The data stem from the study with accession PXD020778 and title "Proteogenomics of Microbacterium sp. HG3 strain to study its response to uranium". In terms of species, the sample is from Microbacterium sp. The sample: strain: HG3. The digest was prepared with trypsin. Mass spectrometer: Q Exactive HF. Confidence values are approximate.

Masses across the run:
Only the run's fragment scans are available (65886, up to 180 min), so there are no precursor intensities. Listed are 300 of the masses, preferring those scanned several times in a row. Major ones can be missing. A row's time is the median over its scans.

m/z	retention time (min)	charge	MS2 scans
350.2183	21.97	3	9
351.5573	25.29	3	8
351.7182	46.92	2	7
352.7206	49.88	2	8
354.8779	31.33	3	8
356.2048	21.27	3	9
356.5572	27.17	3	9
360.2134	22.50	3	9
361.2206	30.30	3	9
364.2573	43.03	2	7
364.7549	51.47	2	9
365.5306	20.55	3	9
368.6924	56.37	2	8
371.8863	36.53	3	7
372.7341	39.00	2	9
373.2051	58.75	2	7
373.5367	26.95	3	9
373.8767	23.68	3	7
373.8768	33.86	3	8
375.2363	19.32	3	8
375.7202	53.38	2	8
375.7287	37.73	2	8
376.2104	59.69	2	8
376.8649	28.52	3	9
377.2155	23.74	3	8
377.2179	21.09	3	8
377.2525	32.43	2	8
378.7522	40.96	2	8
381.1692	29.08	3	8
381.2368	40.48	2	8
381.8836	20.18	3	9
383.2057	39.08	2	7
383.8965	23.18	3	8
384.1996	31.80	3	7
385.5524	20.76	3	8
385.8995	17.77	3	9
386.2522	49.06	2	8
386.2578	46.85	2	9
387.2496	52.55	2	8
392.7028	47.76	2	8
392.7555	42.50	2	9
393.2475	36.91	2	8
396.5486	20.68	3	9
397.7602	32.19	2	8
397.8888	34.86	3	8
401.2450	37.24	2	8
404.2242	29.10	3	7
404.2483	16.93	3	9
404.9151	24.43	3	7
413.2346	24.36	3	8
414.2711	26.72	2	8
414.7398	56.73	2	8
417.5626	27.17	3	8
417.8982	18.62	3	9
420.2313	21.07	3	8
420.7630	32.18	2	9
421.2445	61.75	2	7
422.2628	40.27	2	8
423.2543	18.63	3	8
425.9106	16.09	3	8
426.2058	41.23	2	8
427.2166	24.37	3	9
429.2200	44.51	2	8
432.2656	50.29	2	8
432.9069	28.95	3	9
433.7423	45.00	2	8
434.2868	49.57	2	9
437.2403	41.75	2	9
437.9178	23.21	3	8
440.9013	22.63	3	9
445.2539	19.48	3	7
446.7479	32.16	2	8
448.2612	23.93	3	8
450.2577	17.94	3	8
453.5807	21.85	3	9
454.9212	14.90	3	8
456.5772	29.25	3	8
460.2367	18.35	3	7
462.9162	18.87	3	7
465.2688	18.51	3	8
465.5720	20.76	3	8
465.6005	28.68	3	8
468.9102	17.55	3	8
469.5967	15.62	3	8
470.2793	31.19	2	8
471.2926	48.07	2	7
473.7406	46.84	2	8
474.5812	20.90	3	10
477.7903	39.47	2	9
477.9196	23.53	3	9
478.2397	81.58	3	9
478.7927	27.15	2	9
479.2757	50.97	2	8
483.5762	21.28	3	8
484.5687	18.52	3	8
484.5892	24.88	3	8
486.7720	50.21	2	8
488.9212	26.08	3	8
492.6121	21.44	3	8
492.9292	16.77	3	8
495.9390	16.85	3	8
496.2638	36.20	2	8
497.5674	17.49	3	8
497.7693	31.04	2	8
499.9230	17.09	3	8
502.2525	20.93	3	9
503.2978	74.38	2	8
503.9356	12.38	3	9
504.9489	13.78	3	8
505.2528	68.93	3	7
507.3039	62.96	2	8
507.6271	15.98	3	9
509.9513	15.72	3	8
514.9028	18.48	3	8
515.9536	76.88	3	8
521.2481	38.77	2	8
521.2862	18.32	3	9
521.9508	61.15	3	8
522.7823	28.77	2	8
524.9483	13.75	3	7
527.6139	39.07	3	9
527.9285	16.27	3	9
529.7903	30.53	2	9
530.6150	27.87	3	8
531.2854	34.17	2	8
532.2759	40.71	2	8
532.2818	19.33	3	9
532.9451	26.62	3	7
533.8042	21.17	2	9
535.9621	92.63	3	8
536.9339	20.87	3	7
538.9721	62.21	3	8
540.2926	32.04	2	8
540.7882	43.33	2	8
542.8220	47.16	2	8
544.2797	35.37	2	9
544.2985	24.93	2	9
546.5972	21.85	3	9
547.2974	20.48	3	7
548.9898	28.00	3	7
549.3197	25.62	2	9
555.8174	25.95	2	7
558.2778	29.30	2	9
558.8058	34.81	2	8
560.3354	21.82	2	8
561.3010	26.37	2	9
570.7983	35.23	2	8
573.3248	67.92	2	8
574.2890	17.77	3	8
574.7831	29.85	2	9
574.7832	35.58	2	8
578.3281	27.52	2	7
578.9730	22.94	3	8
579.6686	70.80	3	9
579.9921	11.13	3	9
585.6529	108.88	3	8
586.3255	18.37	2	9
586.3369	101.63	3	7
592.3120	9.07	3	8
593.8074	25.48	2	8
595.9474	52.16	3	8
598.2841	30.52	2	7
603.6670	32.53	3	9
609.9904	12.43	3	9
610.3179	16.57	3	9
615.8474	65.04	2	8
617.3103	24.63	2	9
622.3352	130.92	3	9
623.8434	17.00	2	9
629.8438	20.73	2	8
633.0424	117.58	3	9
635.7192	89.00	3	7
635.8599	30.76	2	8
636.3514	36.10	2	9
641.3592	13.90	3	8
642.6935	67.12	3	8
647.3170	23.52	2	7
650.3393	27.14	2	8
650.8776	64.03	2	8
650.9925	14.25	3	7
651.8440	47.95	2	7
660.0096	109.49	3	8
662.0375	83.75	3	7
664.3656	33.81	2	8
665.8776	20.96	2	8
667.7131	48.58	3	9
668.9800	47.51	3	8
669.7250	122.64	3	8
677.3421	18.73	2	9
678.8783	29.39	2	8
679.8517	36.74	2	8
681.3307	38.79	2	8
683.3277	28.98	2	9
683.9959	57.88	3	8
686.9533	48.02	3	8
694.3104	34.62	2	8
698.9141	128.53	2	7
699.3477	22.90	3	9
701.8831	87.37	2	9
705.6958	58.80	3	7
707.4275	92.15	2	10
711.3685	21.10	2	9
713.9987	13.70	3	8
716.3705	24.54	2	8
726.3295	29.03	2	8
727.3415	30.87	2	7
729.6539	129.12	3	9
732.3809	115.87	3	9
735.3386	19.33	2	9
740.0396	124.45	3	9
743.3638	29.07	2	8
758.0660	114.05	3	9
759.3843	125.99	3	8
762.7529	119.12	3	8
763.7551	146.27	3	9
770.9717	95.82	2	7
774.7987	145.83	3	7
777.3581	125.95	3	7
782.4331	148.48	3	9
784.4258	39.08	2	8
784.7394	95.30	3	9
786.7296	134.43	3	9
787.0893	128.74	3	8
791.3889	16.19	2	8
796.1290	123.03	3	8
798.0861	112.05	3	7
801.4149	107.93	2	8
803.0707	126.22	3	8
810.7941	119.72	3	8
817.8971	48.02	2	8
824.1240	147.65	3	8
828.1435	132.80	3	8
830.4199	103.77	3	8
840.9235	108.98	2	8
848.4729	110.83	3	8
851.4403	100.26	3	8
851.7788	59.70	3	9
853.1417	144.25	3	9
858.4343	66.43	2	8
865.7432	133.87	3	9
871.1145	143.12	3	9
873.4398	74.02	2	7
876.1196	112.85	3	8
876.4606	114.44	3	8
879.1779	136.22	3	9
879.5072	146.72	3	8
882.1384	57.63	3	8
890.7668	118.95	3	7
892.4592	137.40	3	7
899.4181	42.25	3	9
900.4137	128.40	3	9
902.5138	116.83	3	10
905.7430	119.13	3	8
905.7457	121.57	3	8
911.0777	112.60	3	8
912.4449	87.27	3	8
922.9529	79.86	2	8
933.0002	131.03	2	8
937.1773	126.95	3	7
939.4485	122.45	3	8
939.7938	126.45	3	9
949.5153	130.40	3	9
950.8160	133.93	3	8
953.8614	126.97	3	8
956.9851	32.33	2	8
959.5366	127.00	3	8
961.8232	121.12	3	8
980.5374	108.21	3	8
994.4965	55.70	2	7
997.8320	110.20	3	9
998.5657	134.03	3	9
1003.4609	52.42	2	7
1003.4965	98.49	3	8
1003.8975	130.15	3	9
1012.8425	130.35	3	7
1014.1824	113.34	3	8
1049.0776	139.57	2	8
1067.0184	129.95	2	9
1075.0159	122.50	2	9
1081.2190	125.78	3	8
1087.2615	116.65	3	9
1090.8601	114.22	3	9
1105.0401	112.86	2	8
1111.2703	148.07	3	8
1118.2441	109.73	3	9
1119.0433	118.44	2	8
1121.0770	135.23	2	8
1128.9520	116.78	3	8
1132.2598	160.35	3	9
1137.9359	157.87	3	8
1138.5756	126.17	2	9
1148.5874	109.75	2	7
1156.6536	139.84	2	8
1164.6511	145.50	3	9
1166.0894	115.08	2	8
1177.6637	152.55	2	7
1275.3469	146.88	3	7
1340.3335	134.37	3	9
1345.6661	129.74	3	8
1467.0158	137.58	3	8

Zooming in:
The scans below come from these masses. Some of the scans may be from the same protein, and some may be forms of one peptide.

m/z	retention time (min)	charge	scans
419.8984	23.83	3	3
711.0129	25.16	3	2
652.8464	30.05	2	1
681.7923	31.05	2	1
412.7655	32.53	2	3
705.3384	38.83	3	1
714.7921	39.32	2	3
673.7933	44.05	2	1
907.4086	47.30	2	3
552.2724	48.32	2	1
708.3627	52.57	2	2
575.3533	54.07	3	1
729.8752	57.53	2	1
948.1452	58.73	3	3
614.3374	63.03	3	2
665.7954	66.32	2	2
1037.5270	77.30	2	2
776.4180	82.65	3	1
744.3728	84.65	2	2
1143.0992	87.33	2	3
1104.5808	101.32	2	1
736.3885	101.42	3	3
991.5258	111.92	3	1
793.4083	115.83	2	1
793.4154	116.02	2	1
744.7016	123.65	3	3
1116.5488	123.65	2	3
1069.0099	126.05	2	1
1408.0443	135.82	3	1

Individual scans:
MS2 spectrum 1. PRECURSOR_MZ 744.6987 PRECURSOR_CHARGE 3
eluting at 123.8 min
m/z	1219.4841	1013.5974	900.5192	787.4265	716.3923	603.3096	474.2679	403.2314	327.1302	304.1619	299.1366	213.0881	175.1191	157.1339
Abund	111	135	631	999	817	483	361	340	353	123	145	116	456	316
Suggested sequence: ESGAEDSELETALLAIEAVER
Probability correct: 0.90
Ion assignments: 787.4265 y7, 716.3923 y6, 900.5192 y8, 603.3096 y5, 175.1191 y1, 474.2679 y4, 327.1302 b4-H2O, 403.2314 y3, 1013.5974 y9, 304.1619 y2, 1219.4841 b12

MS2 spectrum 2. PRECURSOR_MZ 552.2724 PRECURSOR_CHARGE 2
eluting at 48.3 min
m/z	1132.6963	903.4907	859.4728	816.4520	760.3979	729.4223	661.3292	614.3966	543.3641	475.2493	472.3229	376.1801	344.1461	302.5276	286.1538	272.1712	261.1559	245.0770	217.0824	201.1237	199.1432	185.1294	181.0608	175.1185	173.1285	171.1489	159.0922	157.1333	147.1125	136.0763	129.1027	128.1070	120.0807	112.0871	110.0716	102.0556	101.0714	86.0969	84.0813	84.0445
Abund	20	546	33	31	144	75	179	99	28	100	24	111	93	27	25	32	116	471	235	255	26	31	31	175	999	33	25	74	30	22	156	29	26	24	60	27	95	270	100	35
Suggested sequence: DEVVWVDGGK
Probability correct: 0.99
Ion assignments: 245.0770 b2, 217.0824 a2, 661.3292 y6, 129.1027 y1-H2O, 760.3979 y7, 261.1559 y3, 376.1801 y4, 475.2493 y5, 84.0813 immonium K-NH3, 344.1461 b3, 84.0445 immonium E-H2O, 859.4728 y8, 147.1125 y1, 102.0556 immonium E, 159.0922 immonium W

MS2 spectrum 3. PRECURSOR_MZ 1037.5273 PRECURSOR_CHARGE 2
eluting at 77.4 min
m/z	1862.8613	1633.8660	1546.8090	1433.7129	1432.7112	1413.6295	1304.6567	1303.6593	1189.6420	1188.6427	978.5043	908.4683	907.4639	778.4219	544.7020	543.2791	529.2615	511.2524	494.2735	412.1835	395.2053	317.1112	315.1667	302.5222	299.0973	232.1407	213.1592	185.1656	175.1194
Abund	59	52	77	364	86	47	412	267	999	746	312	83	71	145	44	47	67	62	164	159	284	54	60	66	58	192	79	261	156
Suggested sequence: IVDGGSLEDPIAENGLVYGR
Probability correct: 0.99
Ion assignments: 1189.6420 y11 M+1, 1188.6427 y11, 1304.6567 y12 M+1, 978.5043 y9, 395.2053 y3, 1303.6593 y12, 185.1656 a2, 232.1407 y2, 494.2735 y4, 175.1194 y1, 778.4219 y7, 1432.7112 y13, 213.1592 b2, 907.4639 y8, 529.2615 b6, 511.2524 b6-H2O, 315.1667 int(GGSL), 317.1112 int(DGGS)

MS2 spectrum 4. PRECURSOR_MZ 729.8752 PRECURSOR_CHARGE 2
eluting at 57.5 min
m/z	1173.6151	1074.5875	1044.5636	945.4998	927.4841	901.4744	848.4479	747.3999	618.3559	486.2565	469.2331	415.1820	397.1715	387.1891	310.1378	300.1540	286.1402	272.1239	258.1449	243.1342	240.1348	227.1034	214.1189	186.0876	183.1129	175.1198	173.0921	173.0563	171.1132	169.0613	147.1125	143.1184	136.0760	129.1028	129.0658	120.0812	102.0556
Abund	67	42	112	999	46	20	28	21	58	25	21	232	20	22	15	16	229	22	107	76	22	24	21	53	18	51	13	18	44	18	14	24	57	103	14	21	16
Suggested sequence: DGLEVPTETGITAR
Probability correct: 0.99
Ion assignments: 945.4998 y9, 415.1820 b4, 286.1402 b3, 1044.5636 y10, 258.1449 a3, 243.1342 int(LE), 1173.6151 y11, 618.3559 y6, 175.1198 y1, 927.4841 y9-H2O, 171.1132 int(GL), 848.4479 y8, 143.1184 int(GL-CO), 387.1891 a4, 747.3999 y7, 397.1715 b4-H2O, 173.0563 b2, 102.0556 immonium E, 300.1540 int(GLE), 173.0921 int(TA)

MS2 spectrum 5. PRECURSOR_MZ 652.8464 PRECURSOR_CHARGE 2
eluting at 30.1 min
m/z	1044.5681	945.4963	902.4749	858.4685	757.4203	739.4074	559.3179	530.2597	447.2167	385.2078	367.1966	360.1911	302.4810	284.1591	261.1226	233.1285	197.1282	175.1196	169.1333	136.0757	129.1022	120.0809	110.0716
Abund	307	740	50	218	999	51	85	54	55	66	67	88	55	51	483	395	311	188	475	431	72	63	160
Suggested sequence: YPVSTPTPTVSR
Probability correct: 0.99
Ion assignments: 757.4203 y7, 945.4963 y9, 261.1226 b2, 169.1333 int(PV-CO), 136.0757 immonium Y, 233.1285 a2, 197.1282 int(PV), 1044.5681 y10, 858.4685 y8, 175.1196 y1, 360.1911 b3, 559.3179 y5, 385.2078 int(PVST), 447.2167 b4, 530.2597 b5-H2O, 739.4074 y7-H2O, 284.1591 int(PVS)

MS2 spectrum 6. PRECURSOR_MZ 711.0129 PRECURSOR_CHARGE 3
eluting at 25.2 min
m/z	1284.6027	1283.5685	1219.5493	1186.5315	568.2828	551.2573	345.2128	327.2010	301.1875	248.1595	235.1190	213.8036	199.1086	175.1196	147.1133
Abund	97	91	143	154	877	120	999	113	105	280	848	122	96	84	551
Suggested sequence: QARPDYRPDVQEAMEPTK
Probability correct: 0.60
Runners-up: something else, probability 0.40
Ion assignments: 345.2128 y3, 568.2828 b5, 147.1133 y1, 248.1595 y2, 551.2573 b5-NH3, 327.2010 y3-H2O, 199.1086 int(PT)

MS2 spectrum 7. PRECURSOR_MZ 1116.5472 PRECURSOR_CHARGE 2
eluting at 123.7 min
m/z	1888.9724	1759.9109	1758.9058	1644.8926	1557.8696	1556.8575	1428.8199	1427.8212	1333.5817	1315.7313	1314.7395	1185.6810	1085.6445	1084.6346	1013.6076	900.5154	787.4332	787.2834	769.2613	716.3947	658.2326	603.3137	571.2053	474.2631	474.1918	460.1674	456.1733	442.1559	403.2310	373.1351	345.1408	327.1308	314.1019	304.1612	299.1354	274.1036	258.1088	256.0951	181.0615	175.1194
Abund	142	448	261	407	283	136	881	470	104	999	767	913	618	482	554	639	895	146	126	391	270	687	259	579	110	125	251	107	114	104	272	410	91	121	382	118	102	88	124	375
The same neutral mass as scan 1, in a different charge state and at about the same time. The peaks in common include scan 1's y2, y3, y4, y5, y6, y7, y8 and y9.
Suggested sequence: ESGAEDSELETALLAIEAVER
Probability correct: 0.99
Ion assignments: 1185.6810 y11, 787.4332 y7, 1314.7395 y12, 603.3137 y5, 900.5154 y8, 1085.6445 y10 M+1, 474.2631 y4, 1013.6076 y9, 1084.6346 y10, 1427.8212 y13, 1759.9109 y16 M+1, 327.1308 b4-H2O, 716.3947 y6, 175.1194 y1, 345.1408 b4, 658.2326 b7-H2O, 1758.9058 y16, 571.2053 b6-H2O, 456.1733 b5-H2O, 787.2834 b8-H2O, 1556.8575 y14, 304.1612 y2, 274.1036 b3, 403.2310 y3, 474.1918 b5, 373.1351 int(GAED), 258.1088 int(GAE), 256.0951 b3-H2O

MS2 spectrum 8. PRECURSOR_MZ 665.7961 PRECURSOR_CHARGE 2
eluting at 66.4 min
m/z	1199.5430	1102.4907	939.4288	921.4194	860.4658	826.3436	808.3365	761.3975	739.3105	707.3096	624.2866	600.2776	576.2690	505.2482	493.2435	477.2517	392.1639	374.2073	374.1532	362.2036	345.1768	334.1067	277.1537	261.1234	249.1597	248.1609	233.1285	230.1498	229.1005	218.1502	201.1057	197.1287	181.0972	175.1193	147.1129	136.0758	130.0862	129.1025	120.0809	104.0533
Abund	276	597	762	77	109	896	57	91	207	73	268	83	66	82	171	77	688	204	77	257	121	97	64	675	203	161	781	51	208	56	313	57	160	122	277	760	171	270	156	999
Suggested sequence: MPYLSDMMNTK
Probability correct: 0.99
Ion assignments: 104.0533 immonium M, 826.3436 y7, 233.1285 int(PY-CO), 939.4288 y8, 136.0758 immonium Y, 392.1639 b3, 261.1234 int(PY), 1102.4907 y9, 201.1057 a2, 147.1129 y1, 1199.5430 y10, 129.1025 y1-H2O, 624.2866 y5, 362.2036 y3, 229.1005 b2, 739.3105 y6, 374.2073 int(PYL), 249.1597 int(YL-CO), 130.0862 y1-NH3, 493.2435 y4, 248.1609 y2, 345.1768 y3-NH3, 334.1067 int(SDM), 600.2776 y10^2, 505.2482 b4, 477.2517 a4, 374.1532 b3-H2O, 921.4194 y8-H2O, 707.3096 b6, 576.2690 int(PYLSD), 277.1537 int(YL), 808.3365 y7-H2O, 230.1498 y2-H2O

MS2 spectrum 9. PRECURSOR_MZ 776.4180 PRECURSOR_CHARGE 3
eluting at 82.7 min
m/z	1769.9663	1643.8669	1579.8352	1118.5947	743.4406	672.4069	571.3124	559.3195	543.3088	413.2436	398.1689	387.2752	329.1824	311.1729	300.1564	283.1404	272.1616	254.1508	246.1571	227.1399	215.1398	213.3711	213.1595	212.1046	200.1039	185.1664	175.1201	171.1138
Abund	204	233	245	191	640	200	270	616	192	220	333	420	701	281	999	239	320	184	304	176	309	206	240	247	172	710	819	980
Suggested sequence: SAIGIEIPNADKEM(+15.99)VALGDVLR
Probability correct: 0.90
Ion assignments: 300.1564 int(GIE), 171.1138 int(IG), 175.1201 y1, 185.1664 int(VL-CO), 329.1824 b4, 743.4406 y7, 559.3195 y5, 387.2752 y3, 398.1689 int(PNAD), 272.1616 b3, 311.1729 b4-H2O, 571.3124 b6, 212.1046 int(PN), 213.1595 int(VL), 283.1404 int(PNA), 1643.8669 y15, 413.2436 y8-NH3^2, 672.4069 y6, 1118.5947 y10, 254.1508 b3-H2O

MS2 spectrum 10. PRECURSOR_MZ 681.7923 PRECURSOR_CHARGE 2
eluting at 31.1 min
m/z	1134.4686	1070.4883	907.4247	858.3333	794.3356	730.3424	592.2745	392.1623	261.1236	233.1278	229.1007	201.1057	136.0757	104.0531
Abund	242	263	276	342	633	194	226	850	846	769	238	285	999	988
Compared with scan 8, the neutral mass is about 31.99 Da heavier. Recurring here: that scan's b2 and b3. Shifted by that mass: scan 8's y7 to 858.3333, y9 to 1134.4686.
Suggested sequence: MPYLSDM(+15.99)M(+15.99)NTK
Probability correct: 0.90
Ion assignments: 136.0757 immonium Y, 104.0531 immonium M, 392.1623 b3, 261.1236 int(PY), 233.1278 int(PY-CO), 794.3356 y7-CH4SO, 858.3333 y7, 201.1057 a2, 1134.4686 y9, 229.1007 b2, 592.2745 b5

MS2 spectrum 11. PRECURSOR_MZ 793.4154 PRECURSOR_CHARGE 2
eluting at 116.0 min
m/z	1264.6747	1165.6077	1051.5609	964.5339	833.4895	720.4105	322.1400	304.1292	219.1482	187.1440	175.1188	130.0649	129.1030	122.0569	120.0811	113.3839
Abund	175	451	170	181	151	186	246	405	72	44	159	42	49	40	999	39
Suggested sequence: SSFVNSMITSLLMR
Probability correct: 0.90
Ion assignments: 120.0811 immonium F, 1165.6077 y10, 304.1292 b3-H2O, 322.1400 b3, 720.4105 y6, 964.5339 y8, 1264.6747 y11, 1051.5609 y9, 175.1188 y1, 833.4895 y7

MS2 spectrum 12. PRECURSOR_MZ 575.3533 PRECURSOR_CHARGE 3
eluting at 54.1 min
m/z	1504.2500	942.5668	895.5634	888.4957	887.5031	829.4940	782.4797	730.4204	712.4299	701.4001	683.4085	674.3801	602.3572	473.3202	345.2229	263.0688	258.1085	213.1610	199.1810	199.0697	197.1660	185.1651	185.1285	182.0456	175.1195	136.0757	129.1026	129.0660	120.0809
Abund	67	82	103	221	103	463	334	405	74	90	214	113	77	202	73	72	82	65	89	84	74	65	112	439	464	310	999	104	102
Suggested sequence: KLLAAADVIVQEGLRK
Probability correct: 0.90
Ion assignments: 129.1026 y1-H2O, 829.4940 y7, 730.4204 y6, 782.4797 b8, 683.4085 b7, 473.3202 y4, 895.5634 b9, 942.5668 y8, 258.1085 int(AAD), 602.3572 y5

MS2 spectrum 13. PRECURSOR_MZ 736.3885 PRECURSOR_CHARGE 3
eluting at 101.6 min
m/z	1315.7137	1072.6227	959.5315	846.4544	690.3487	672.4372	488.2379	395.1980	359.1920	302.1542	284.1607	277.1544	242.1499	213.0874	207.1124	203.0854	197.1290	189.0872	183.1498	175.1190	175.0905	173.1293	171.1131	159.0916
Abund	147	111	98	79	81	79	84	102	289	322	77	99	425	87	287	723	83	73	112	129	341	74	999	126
Suggested sequence: GLAYDTSLAGWLLRPSFPDK
Probability correct: 0.90
Ion assignments: 171.1131 b2, 242.1499 b3, 359.1920 y3, 1315.7137 y11, 159.0916 immonium W, 1072.6227 y9, 959.5315 y8, 213.0874 int(PD), 690.3487 y6, 846.4544 y7, 189.0872 int(TS)

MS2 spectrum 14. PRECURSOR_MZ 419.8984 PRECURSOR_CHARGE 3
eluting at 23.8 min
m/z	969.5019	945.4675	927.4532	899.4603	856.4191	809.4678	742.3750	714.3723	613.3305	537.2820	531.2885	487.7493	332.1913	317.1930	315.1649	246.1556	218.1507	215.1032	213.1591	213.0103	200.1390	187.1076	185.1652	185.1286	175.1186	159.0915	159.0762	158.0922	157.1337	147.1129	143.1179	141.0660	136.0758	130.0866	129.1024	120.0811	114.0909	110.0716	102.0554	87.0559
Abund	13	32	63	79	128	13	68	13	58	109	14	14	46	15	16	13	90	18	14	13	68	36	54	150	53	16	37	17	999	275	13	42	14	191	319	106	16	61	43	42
Suggested sequence: AIVDRLEENAK
Probability correct: 0.99
Ion assignments: 157.1337 a2, 129.1024 y1-H2O, 147.1129 y1, 130.0866 y1-NH3, 185.1286 b2, 537.2820 y9^2, 218.1507 y2, 200.1390 y2-H2O, 185.1652 int(IV-CO), 332.1913 y3, 102.0554 immonium E, 87.0559 immonium N, 187.1076 int(VD-CO), 215.1032 int(VD), 315.1649 y3-NH3, 213.1591 int(IV), 487.7493 y8^2

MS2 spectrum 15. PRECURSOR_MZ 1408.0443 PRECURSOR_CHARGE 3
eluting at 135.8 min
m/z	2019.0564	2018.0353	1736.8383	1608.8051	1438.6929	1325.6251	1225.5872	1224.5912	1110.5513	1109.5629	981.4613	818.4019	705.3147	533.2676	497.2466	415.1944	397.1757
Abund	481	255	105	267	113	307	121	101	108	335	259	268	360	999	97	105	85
Suggested sequence: WVEDGLTDTLEQSGLGAIAFTPLAQGLLTDKYLGDGTAER
Probability correct: 0.90
Ion assignments: 533.2676 y5, 705.3147 y7, 1109.5629 y10, 1325.6251 y12, 818.4019 y8, 1608.8051 y15, 981.4613 y9, 2018.0353 y19, 1225.5872 y11 M+1, 1438.6929 y13, 415.1944 b3, 1224.5912 y11

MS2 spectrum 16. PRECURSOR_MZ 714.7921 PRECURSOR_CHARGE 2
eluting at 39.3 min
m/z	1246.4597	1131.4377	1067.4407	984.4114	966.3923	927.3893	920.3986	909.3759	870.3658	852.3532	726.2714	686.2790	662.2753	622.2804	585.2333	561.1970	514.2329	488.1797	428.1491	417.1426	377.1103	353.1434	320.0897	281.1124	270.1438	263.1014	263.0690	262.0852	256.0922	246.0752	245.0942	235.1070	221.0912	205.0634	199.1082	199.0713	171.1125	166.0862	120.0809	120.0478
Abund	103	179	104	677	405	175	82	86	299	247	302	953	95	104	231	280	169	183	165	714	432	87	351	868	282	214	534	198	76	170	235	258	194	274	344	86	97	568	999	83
Suggested sequence: no peptide assigned

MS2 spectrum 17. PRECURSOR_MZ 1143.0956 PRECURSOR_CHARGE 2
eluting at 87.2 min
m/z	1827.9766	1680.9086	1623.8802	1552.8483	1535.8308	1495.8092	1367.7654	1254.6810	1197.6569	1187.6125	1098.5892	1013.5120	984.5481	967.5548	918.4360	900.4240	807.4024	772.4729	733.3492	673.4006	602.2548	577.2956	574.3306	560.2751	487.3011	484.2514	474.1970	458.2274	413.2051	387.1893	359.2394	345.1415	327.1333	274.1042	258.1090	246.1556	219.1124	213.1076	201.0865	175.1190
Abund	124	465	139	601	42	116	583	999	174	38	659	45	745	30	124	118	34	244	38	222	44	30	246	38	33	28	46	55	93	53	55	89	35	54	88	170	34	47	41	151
Suggested sequence: LSGEAFGAGQLGVNPDVVSQIAR
Probability correct: 0.99
Ion assignments: 1254.6810 y12, 984.5481 y9, 1098.5892 y10, 1552.8483 y15, 1367.7654 y13, 1680.9086 y17, 574.3306 y5, 772.4729 y7, 673.4006 y6, 1197.6569 y11, 246.1556 y2, 175.1190 y1, 1623.8802 y16, 918.4360 b10, 1827.9766 y18, 900.4240 b10-H2O, 1495.8092 y14, 345.1415 int(SGEA), 258.1090 int(GEA), 359.2394 y3, 458.2274 b5, 274.1042 int(SGE), 387.1893 b4, 1013.5120 b11-H2O, 1535.8308 y15-NH3, 201.0865 int(EA), 733.3492 b8, 1187.6125 b13, 219.1124 int(AF), 487.3011 y4

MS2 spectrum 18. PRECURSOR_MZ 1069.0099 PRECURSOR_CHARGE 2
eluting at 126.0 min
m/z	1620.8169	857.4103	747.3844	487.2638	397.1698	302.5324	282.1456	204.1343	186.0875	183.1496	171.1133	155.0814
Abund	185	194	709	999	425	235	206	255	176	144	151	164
Suggested sequence: QGLDFFTEAFAYPYPWGK
Probability correct: 0.60
Runners-up: something else, probability 0.40
Ion assignments: 487.2638 y4, 747.3844 y6, 397.1698 b4-NH3, 204.1343 y2, 282.1456 b3-NH3, 186.0875 b2, 171.1133 int(GL)

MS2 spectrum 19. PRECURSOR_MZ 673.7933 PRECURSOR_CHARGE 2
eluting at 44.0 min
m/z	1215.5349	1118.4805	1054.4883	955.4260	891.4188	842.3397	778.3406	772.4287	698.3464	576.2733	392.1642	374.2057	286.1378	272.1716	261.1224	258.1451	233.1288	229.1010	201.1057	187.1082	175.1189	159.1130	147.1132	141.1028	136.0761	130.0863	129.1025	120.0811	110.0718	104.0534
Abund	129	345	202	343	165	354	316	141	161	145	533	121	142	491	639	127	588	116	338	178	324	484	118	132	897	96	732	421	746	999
Compared with scan 10, the neutral mass is about 16.00 Da lighter. Recurring here: scan 10's b2 and b3. Moved by the same mass: scan 10's y7 to 842.3397, y9 to 1118.4805.
Suggested sequence: MPYLSDMM(+15.99)NTK
Probability correct: 0.50
Runners-up: MPYLSDM(+15.99)MNTK, probability 0.45
The site of the modification is ambiguous.
Ion assignments for the first candidate: 104.0534 immonium M, 136.0761 immonium Y, 129.1025 y1-H2O, 261.1224 int(PY), 233.1288 int(PY-CO), 392.1642 b3, 842.3397 y7, 1118.4805 y9, 955.4260 y8, 201.1057 a2, 778.3406 y7-CH4SO, 1054.4883 y9-CH4SO, 1215.5349 y10, 374.2057 int(PYL), 147.1132 y1, 229.1010 b2, 130.0863 y1-NH3

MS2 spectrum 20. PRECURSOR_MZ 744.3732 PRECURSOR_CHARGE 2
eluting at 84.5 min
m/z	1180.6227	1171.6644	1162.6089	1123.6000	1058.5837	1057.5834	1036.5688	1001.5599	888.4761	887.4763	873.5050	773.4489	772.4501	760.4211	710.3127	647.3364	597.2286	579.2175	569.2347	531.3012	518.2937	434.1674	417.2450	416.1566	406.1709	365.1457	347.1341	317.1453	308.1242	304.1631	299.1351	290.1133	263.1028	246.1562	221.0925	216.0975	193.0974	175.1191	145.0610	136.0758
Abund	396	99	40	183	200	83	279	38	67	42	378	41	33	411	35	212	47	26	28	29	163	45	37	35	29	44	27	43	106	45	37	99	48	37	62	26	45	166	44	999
Suggested sequence: SGYGSYLLETLER
Probability correct: 0.99
Ion assignments: 136.0758 immonium Y, 760.4211 y6, 1180.6227 y10, 873.5050 y7, 1036.5688 y8, 647.3364 y5, 1123.6000 y9, 175.1191 y1, 518.2937 y4, 308.1242 b3, 290.1133 b3-H2O, 221.0925 int(GY), 597.2286 b6-H2O, 304.1631 y2, 434.1674 b5-H2O, 193.0974 int(GY-CO), 145.0610 b2, 365.1457 b4, 1162.6089 y10-H2O, 417.2450 y3, 710.3127 b7-H2O, 347.1341 b4-H2O
Further peaks fit a co-eluting peptide: TSQLGLDLQWVAR/2 at m/z 743.90, with 246.1562 y2, 317.1453 b3, 531.3012 y4, 772.4501 y6, 887.4763 y7, 1057.5834 y9

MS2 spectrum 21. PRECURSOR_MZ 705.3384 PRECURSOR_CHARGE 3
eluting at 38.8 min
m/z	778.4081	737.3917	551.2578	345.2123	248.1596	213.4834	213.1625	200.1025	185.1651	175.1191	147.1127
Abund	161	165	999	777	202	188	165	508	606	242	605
Suggested sequence: (-17.03)-QARPDYRPDVQEAMEPTK
Probability correct: 0.60
Runners-up: something else, probability 0.40
Ion assignments: 551.2578 b5, 345.2123 y3, 147.1127 y1, 248.1596 y2

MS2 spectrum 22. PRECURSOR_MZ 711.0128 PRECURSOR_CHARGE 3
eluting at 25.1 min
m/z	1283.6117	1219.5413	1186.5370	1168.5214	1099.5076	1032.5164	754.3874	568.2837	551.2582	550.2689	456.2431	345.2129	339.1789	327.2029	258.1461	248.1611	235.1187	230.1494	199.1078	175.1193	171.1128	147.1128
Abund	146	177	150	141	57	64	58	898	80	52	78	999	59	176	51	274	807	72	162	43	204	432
Suggested sequence: QARPDYRPDVQEAMEPTK
Probability correct: 0.90
Ion assignments: 345.2129 y3, 568.2837 b5, 147.1128 y1, 248.1611 y2, 171.1128 int(PT-CO), 327.2029 y3-H2O, 199.1078 int(PT), 551.2582 b5-NH3, 456.2431 y4-H2O, 230.1494 y2-H2O, 1032.5164 y9, 339.1789 b3-NH3, 550.2689 b9^2

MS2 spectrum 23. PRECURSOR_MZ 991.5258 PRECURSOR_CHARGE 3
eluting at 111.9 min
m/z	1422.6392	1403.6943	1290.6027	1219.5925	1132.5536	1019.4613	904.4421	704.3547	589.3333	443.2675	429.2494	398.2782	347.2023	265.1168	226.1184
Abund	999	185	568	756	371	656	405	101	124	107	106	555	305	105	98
Suggested sequence: KVAVPFGVTDLAQTAALASLDAEDELATR
Probability correct: 0.90
Ion assignments: 1219.5925 y11, 1019.4613 y9, 1290.6027 y12, 398.2782 b4, 904.4421 y8, 1132.5536 y10, 347.2023 y3, 1403.6943 y13, 589.3333 y5, 443.2675 y4-NH3, 704.3547 y6

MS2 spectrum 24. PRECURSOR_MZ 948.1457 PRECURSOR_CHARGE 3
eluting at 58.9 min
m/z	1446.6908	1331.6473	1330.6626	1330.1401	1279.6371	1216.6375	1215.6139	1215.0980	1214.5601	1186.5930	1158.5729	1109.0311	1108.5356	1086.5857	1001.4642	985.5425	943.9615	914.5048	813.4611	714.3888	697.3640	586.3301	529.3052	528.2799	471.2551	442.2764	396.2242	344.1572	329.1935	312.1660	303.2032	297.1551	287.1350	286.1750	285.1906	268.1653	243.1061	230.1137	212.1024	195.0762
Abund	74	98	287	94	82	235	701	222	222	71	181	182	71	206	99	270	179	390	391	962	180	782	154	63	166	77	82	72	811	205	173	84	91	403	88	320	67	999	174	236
Suggested sequence: AITQGGVTLDGERVDDETATVQGSLPGR
Probability correct: 0.99
Ion assignments: 230.1137 int(TQ), 714.3888 y7, 329.1935 y3, 586.3301 y6, 1215.6139 y12, 286.1750 b3, 813.4611 y8, 914.5048 y9, 268.1653 b3-H2O, 1330.6626 y13, 985.5425 y10, 1215.0980 y24^2, 1086.5857 y11, 312.1660 y3-NH3, 1109.0311 y21^2 M+1, 697.3640 y7-NH3, 943.9615 y18^2, 212.1024 int(TQ-H2O), 471.2551 b5, 529.3052 y5, 1001.4642 y19^2, 287.1350 int(TQG), 396.2242 b4-H2O, 442.2764 y4, 344.1572 int(TQGG), 1108.5356 y21^2, 1186.5930 y23^2, 243.1061 int(QGG), 528.2799 b6

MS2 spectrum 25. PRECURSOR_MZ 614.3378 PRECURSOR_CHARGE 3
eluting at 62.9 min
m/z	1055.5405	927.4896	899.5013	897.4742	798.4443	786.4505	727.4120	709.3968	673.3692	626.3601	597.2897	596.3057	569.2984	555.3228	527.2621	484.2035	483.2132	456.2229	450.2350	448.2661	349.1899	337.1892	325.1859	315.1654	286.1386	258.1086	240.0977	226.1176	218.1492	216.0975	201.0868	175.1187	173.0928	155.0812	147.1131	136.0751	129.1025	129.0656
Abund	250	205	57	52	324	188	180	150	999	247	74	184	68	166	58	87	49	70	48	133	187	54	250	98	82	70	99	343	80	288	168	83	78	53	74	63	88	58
Suggested sequence: ARDVLATAEQLPQVMAK
Probability correct: 0.99
Ion assignments: 673.3692 y6, 226.1176 int(PQ), 798.4443 b8, 1055.5405 b10, 325.1859 int(PQV), 626.3601 b6, 927.4896 b9, 786.4505 y7, 349.1899 y3, 727.4120 b7, 201.0868 int(AE), 555.3228 b5, 709.3968 b7-H2O, 448.2661 y4, 240.0977 int(EQ-H2O), 129.1025 y1-H2O, 218.1492 y2, 173.0928 int(AT), 147.1131 y1, 258.1086 int(EQ), 527.2621 int(PQVMA), 337.1892 y6^2, 155.0812 int(AT-H2O), 897.4742 y8-NH3

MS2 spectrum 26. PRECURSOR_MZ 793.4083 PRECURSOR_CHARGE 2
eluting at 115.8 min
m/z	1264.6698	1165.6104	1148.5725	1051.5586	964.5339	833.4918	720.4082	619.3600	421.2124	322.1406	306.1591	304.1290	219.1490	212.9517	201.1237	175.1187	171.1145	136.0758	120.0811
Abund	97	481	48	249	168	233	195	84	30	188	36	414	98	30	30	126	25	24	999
The same precursor as scan 11 and at about the same time. Recurring here: scan 11's b3, y1, y6, y7, y8, y9, y10 and y11.
Suggested sequence: SSFVNSMITSLLMR
Probability correct: 0.99
Ion assignments: 120.0811 immonium F, 1165.6104 y10, 304.1290 b3-H2O, 1051.5586 y9, 833.4918 y7, 720.4082 y6, 322.1406 b3, 964.5339 y8, 175.1187 y1, 1264.6698 y11, 619.3600 y5, 1148.5725 y10-NH3, 306.1591 y2, 421.2124 b4, 201.1237 int(SL)

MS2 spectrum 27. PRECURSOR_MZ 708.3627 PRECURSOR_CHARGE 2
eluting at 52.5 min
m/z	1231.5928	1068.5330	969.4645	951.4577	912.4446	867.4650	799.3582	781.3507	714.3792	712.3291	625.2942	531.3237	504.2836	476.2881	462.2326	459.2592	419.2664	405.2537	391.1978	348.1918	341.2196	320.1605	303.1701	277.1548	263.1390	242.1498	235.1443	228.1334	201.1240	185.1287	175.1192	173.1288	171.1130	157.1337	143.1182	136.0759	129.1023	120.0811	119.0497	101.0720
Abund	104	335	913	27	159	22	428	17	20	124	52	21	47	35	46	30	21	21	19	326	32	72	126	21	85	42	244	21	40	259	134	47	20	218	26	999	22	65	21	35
Suggested sequence: ALYVGISSYSAER
Probability correct: 0.99
Ion assignments: 136.0759 immonium Y, 969.4645 y9, 799.3582 y7, 1068.5330 y10, 348.1918 b3, 185.1287 b2, 235.1443 int(YV-CO), 157.1337 a2, 912.4446 y8, 175.1192 y1, 712.3291 y6, 1231.5928 y11, 263.1390 int(YV), 320.1605 int(YVG), 625.2942 y5, 504.2836 b5, 173.1288 int(IS-CO), 462.2326 y4, 201.1240 int(IS), 476.2881 a5, 951.4577 y9-H2O, 143.1182 int(GI-CO), 277.1548 int(LY), 171.1130 int(GI), 781.3507 y7-H2O

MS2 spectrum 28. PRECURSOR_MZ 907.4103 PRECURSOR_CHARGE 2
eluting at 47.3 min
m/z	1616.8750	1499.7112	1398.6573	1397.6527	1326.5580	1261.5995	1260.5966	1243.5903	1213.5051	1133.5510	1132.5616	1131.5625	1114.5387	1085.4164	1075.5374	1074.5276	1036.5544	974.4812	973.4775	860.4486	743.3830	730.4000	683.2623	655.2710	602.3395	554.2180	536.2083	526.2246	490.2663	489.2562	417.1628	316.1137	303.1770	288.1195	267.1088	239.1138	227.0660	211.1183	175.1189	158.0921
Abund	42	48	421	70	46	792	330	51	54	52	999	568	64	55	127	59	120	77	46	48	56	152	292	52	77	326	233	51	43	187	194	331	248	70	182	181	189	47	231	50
Suggested sequence: (+42.01)-SDATHEGTNEGALWGAR
Probability correct: 0.99
Ion assignments: 1131.5625 y11, 316.1137 b3, 1260.5966 y12, 554.2180 b5, 683.2623 b6, 303.1770 y3, 536.2083 b5-H2O, 175.1189 y1, 417.1628 b4, 227.0660 b2-H2O, 489.2562 y4, 267.1088 int(HE), 239.1138 int(TH), 730.4000 y7, 602.3395 y5, 288.1195 a3, 1397.6527 y13, 1074.5276 y10, 655.2710 a6, 526.2246 a5, 158.0921 y1-NH3, 211.1183 int(TH-CO), 973.4775 y9

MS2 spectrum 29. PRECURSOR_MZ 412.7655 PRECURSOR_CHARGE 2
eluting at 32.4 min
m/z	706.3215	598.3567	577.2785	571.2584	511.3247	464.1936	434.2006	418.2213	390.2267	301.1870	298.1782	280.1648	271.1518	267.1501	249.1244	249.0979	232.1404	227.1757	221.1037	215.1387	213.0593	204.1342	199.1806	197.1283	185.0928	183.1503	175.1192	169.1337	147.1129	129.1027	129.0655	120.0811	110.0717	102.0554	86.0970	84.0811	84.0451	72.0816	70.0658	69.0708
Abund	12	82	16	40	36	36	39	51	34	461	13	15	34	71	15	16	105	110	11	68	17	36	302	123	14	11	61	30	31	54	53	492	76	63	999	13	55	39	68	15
Suggested sequence: ILSPIPGK
Probability correct: 0.98
Ion assignments: 86.0970 immonium L/I, 301.1870 y3, 199.1806 a2, 227.1757 b2, 598.3567 y6, 70.0658 immonium P, 129.1027 y1-H2O, 204.1342 y2, 511.3247 y5, 147.1129 y1, 280.1648 int(LSP-H2O), 185.0928 int(SP), 84.0811 immonium K-NH3, 298.1782 int(LSP)

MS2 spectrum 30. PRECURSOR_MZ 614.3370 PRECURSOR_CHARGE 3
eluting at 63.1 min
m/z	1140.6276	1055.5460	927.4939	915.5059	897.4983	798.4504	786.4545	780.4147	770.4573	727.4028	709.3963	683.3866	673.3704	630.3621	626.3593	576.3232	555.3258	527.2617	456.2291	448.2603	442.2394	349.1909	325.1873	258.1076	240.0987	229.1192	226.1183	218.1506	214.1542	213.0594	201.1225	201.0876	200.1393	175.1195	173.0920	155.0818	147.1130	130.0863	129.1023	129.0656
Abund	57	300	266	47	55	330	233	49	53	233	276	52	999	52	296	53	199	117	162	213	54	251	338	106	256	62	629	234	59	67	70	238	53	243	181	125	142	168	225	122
The same precursor as scan 25 and at about the same time. Shared peaks include that scan's b9, b10, y1, y2, y3, y4, y6 and y7.
Suggested sequence: ARDVLATAEQLPQVMAK
Probability correct: 0.99
Ion assignments: 673.3704 y6, 226.1183 int(PQ), 325.1873 int(PQV), 798.4504 b8, 1055.5460 b10, 626.3593 b6, 709.3963 b7-H2O, 927.4939 b9, 240.0987 int(EQ-H2O), 349.1909 y3, 201.0876 int(AE), 218.1506 y2, 727.4028 b7, 786.4545 y7, 129.1023 y1-H2O, 448.2603 y4, 555.3258 b5, 173.0920 int(AT), 130.0863 y1-NH3, 456.2291 int(PQVM), 147.1130 y1, 155.0818 int(AT-H2O), 527.2617 int(PQVMA), 258.1076 int(EQ), 201.1225 y2-NH3, 897.4983 y8-NH3, 442.2394 b4, 576.3232 y5, 200.1393 y2-H2O, 770.4573 a8

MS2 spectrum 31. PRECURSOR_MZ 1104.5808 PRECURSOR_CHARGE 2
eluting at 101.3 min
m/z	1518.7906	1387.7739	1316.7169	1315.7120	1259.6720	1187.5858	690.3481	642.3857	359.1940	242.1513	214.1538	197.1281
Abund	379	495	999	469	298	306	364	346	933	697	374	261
Suggested sequence: GLAYDTSLAGWLLRPSFPDK via the M+1 peak
Probability correct: 0.60
Runners-up: something else, probability 0.40
Ion assignments: 1316.7169 y11 M+1, 359.1940 y3, 242.1513 b3, 1315.7120 y11, 214.1538 a3, 690.3481 y6

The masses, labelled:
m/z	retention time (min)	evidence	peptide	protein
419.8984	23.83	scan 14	AIVDRLEENAK	-
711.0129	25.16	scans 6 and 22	QARPDYRPDVQEAMEPTK	DNA translocase FtsK (A0AAJ5SEI1)
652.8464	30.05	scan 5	YPVSTPTPTVSR	-
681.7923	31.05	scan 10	MPYLSDM(+15.99)M(+15.99)NTK	-
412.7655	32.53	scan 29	ILSPIPGK	DNA translocase FtsK (A0AAJ5SEI1)
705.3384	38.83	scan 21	(-17.03)-QARPDYRPDVQEAMEPTK (uncertain)	DNA translocase FtsK (A0AAJ5SEI1), if the peptide is right
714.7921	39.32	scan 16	unknown	-
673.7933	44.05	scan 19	MPYLSDMM(+15.99)NTK (site uncertain)	-
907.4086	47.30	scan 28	(+42.01)-SDATHEGTNEGALWGAR	-
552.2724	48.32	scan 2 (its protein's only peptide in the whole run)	DEVVWVDGGK	Uncharacterized protein (A0ACD4B1Q9) (rests on one peptide)
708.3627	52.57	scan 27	ALYVGISSYSAER	mgrA
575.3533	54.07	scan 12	KLLAAADVIVQEGLRK	-
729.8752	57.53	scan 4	DGLEVPTETGITAR	-
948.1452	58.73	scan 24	AITQGGVTLDGERVDDETATVQGSLPGR	-
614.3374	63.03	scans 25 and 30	ARDVLATAEQLPQVMAK	DNA translocase FtsK (A0AAJ5SEI1)
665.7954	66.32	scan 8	MPYLSDMMNTK	-
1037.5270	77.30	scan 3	IVDGGSLEDPIAENGLVYGR	-
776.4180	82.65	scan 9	SAIGIEIPNADKEM(+15.99)VALGDVLR	DNA translocase FtsK (A0AAJ5SEI1)
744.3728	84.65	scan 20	SGYGSYLLETLER	-
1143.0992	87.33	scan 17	LSGEAFGAGQLGVNPDVVSQIAR	-
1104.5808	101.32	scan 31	GLAYDTSLAGWLLRPSFPDK via the M+1 peak (uncertain)	-
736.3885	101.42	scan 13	GLAYDTSLAGWLLRPSFPDK	-
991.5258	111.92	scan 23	KVAVPFGVTDLAQTAALASLDAEDELATR	-
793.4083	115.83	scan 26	SSFVNSMITSLLMR	DNA translocase FtsK (A0AAJ5SEI1)
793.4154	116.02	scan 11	SSFVNSMITSLLMR	DNA translocase FtsK (A0AAJ5SEI1)
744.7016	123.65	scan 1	ESGAEDSELETALLAIEAVER	-
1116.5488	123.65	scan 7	ESGAEDSELETALLAIEAVER	-
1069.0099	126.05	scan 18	QGLDFFTEAFAYPYPWGK (uncertain)	-
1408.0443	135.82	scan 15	WVEDGLTDTLEQSGLGAIAFTPLAQGLLTDKYLGDGTAER	mgrA

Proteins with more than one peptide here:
- Scans 9, 11, 22, 25, 26, 29 and 30: 5 peptides of DNA translocase FtsK (PWF71_09565, A0AAJ5SEI1, Microbacterium maritypicum). These scans cover residues 457-486, 531-544, 757-774 and 839-855 of its 911 residues. Scans 6 and 21 may belong here too.
- Scans 15 and 27: 2 peptides of L-glyceraldehyde 3-phosphate reductase (mgrA, A0AAJ5SLN0, Microbacterium maritypicum). These scans cover residues 177-189 and 217-256 of its 355 residues.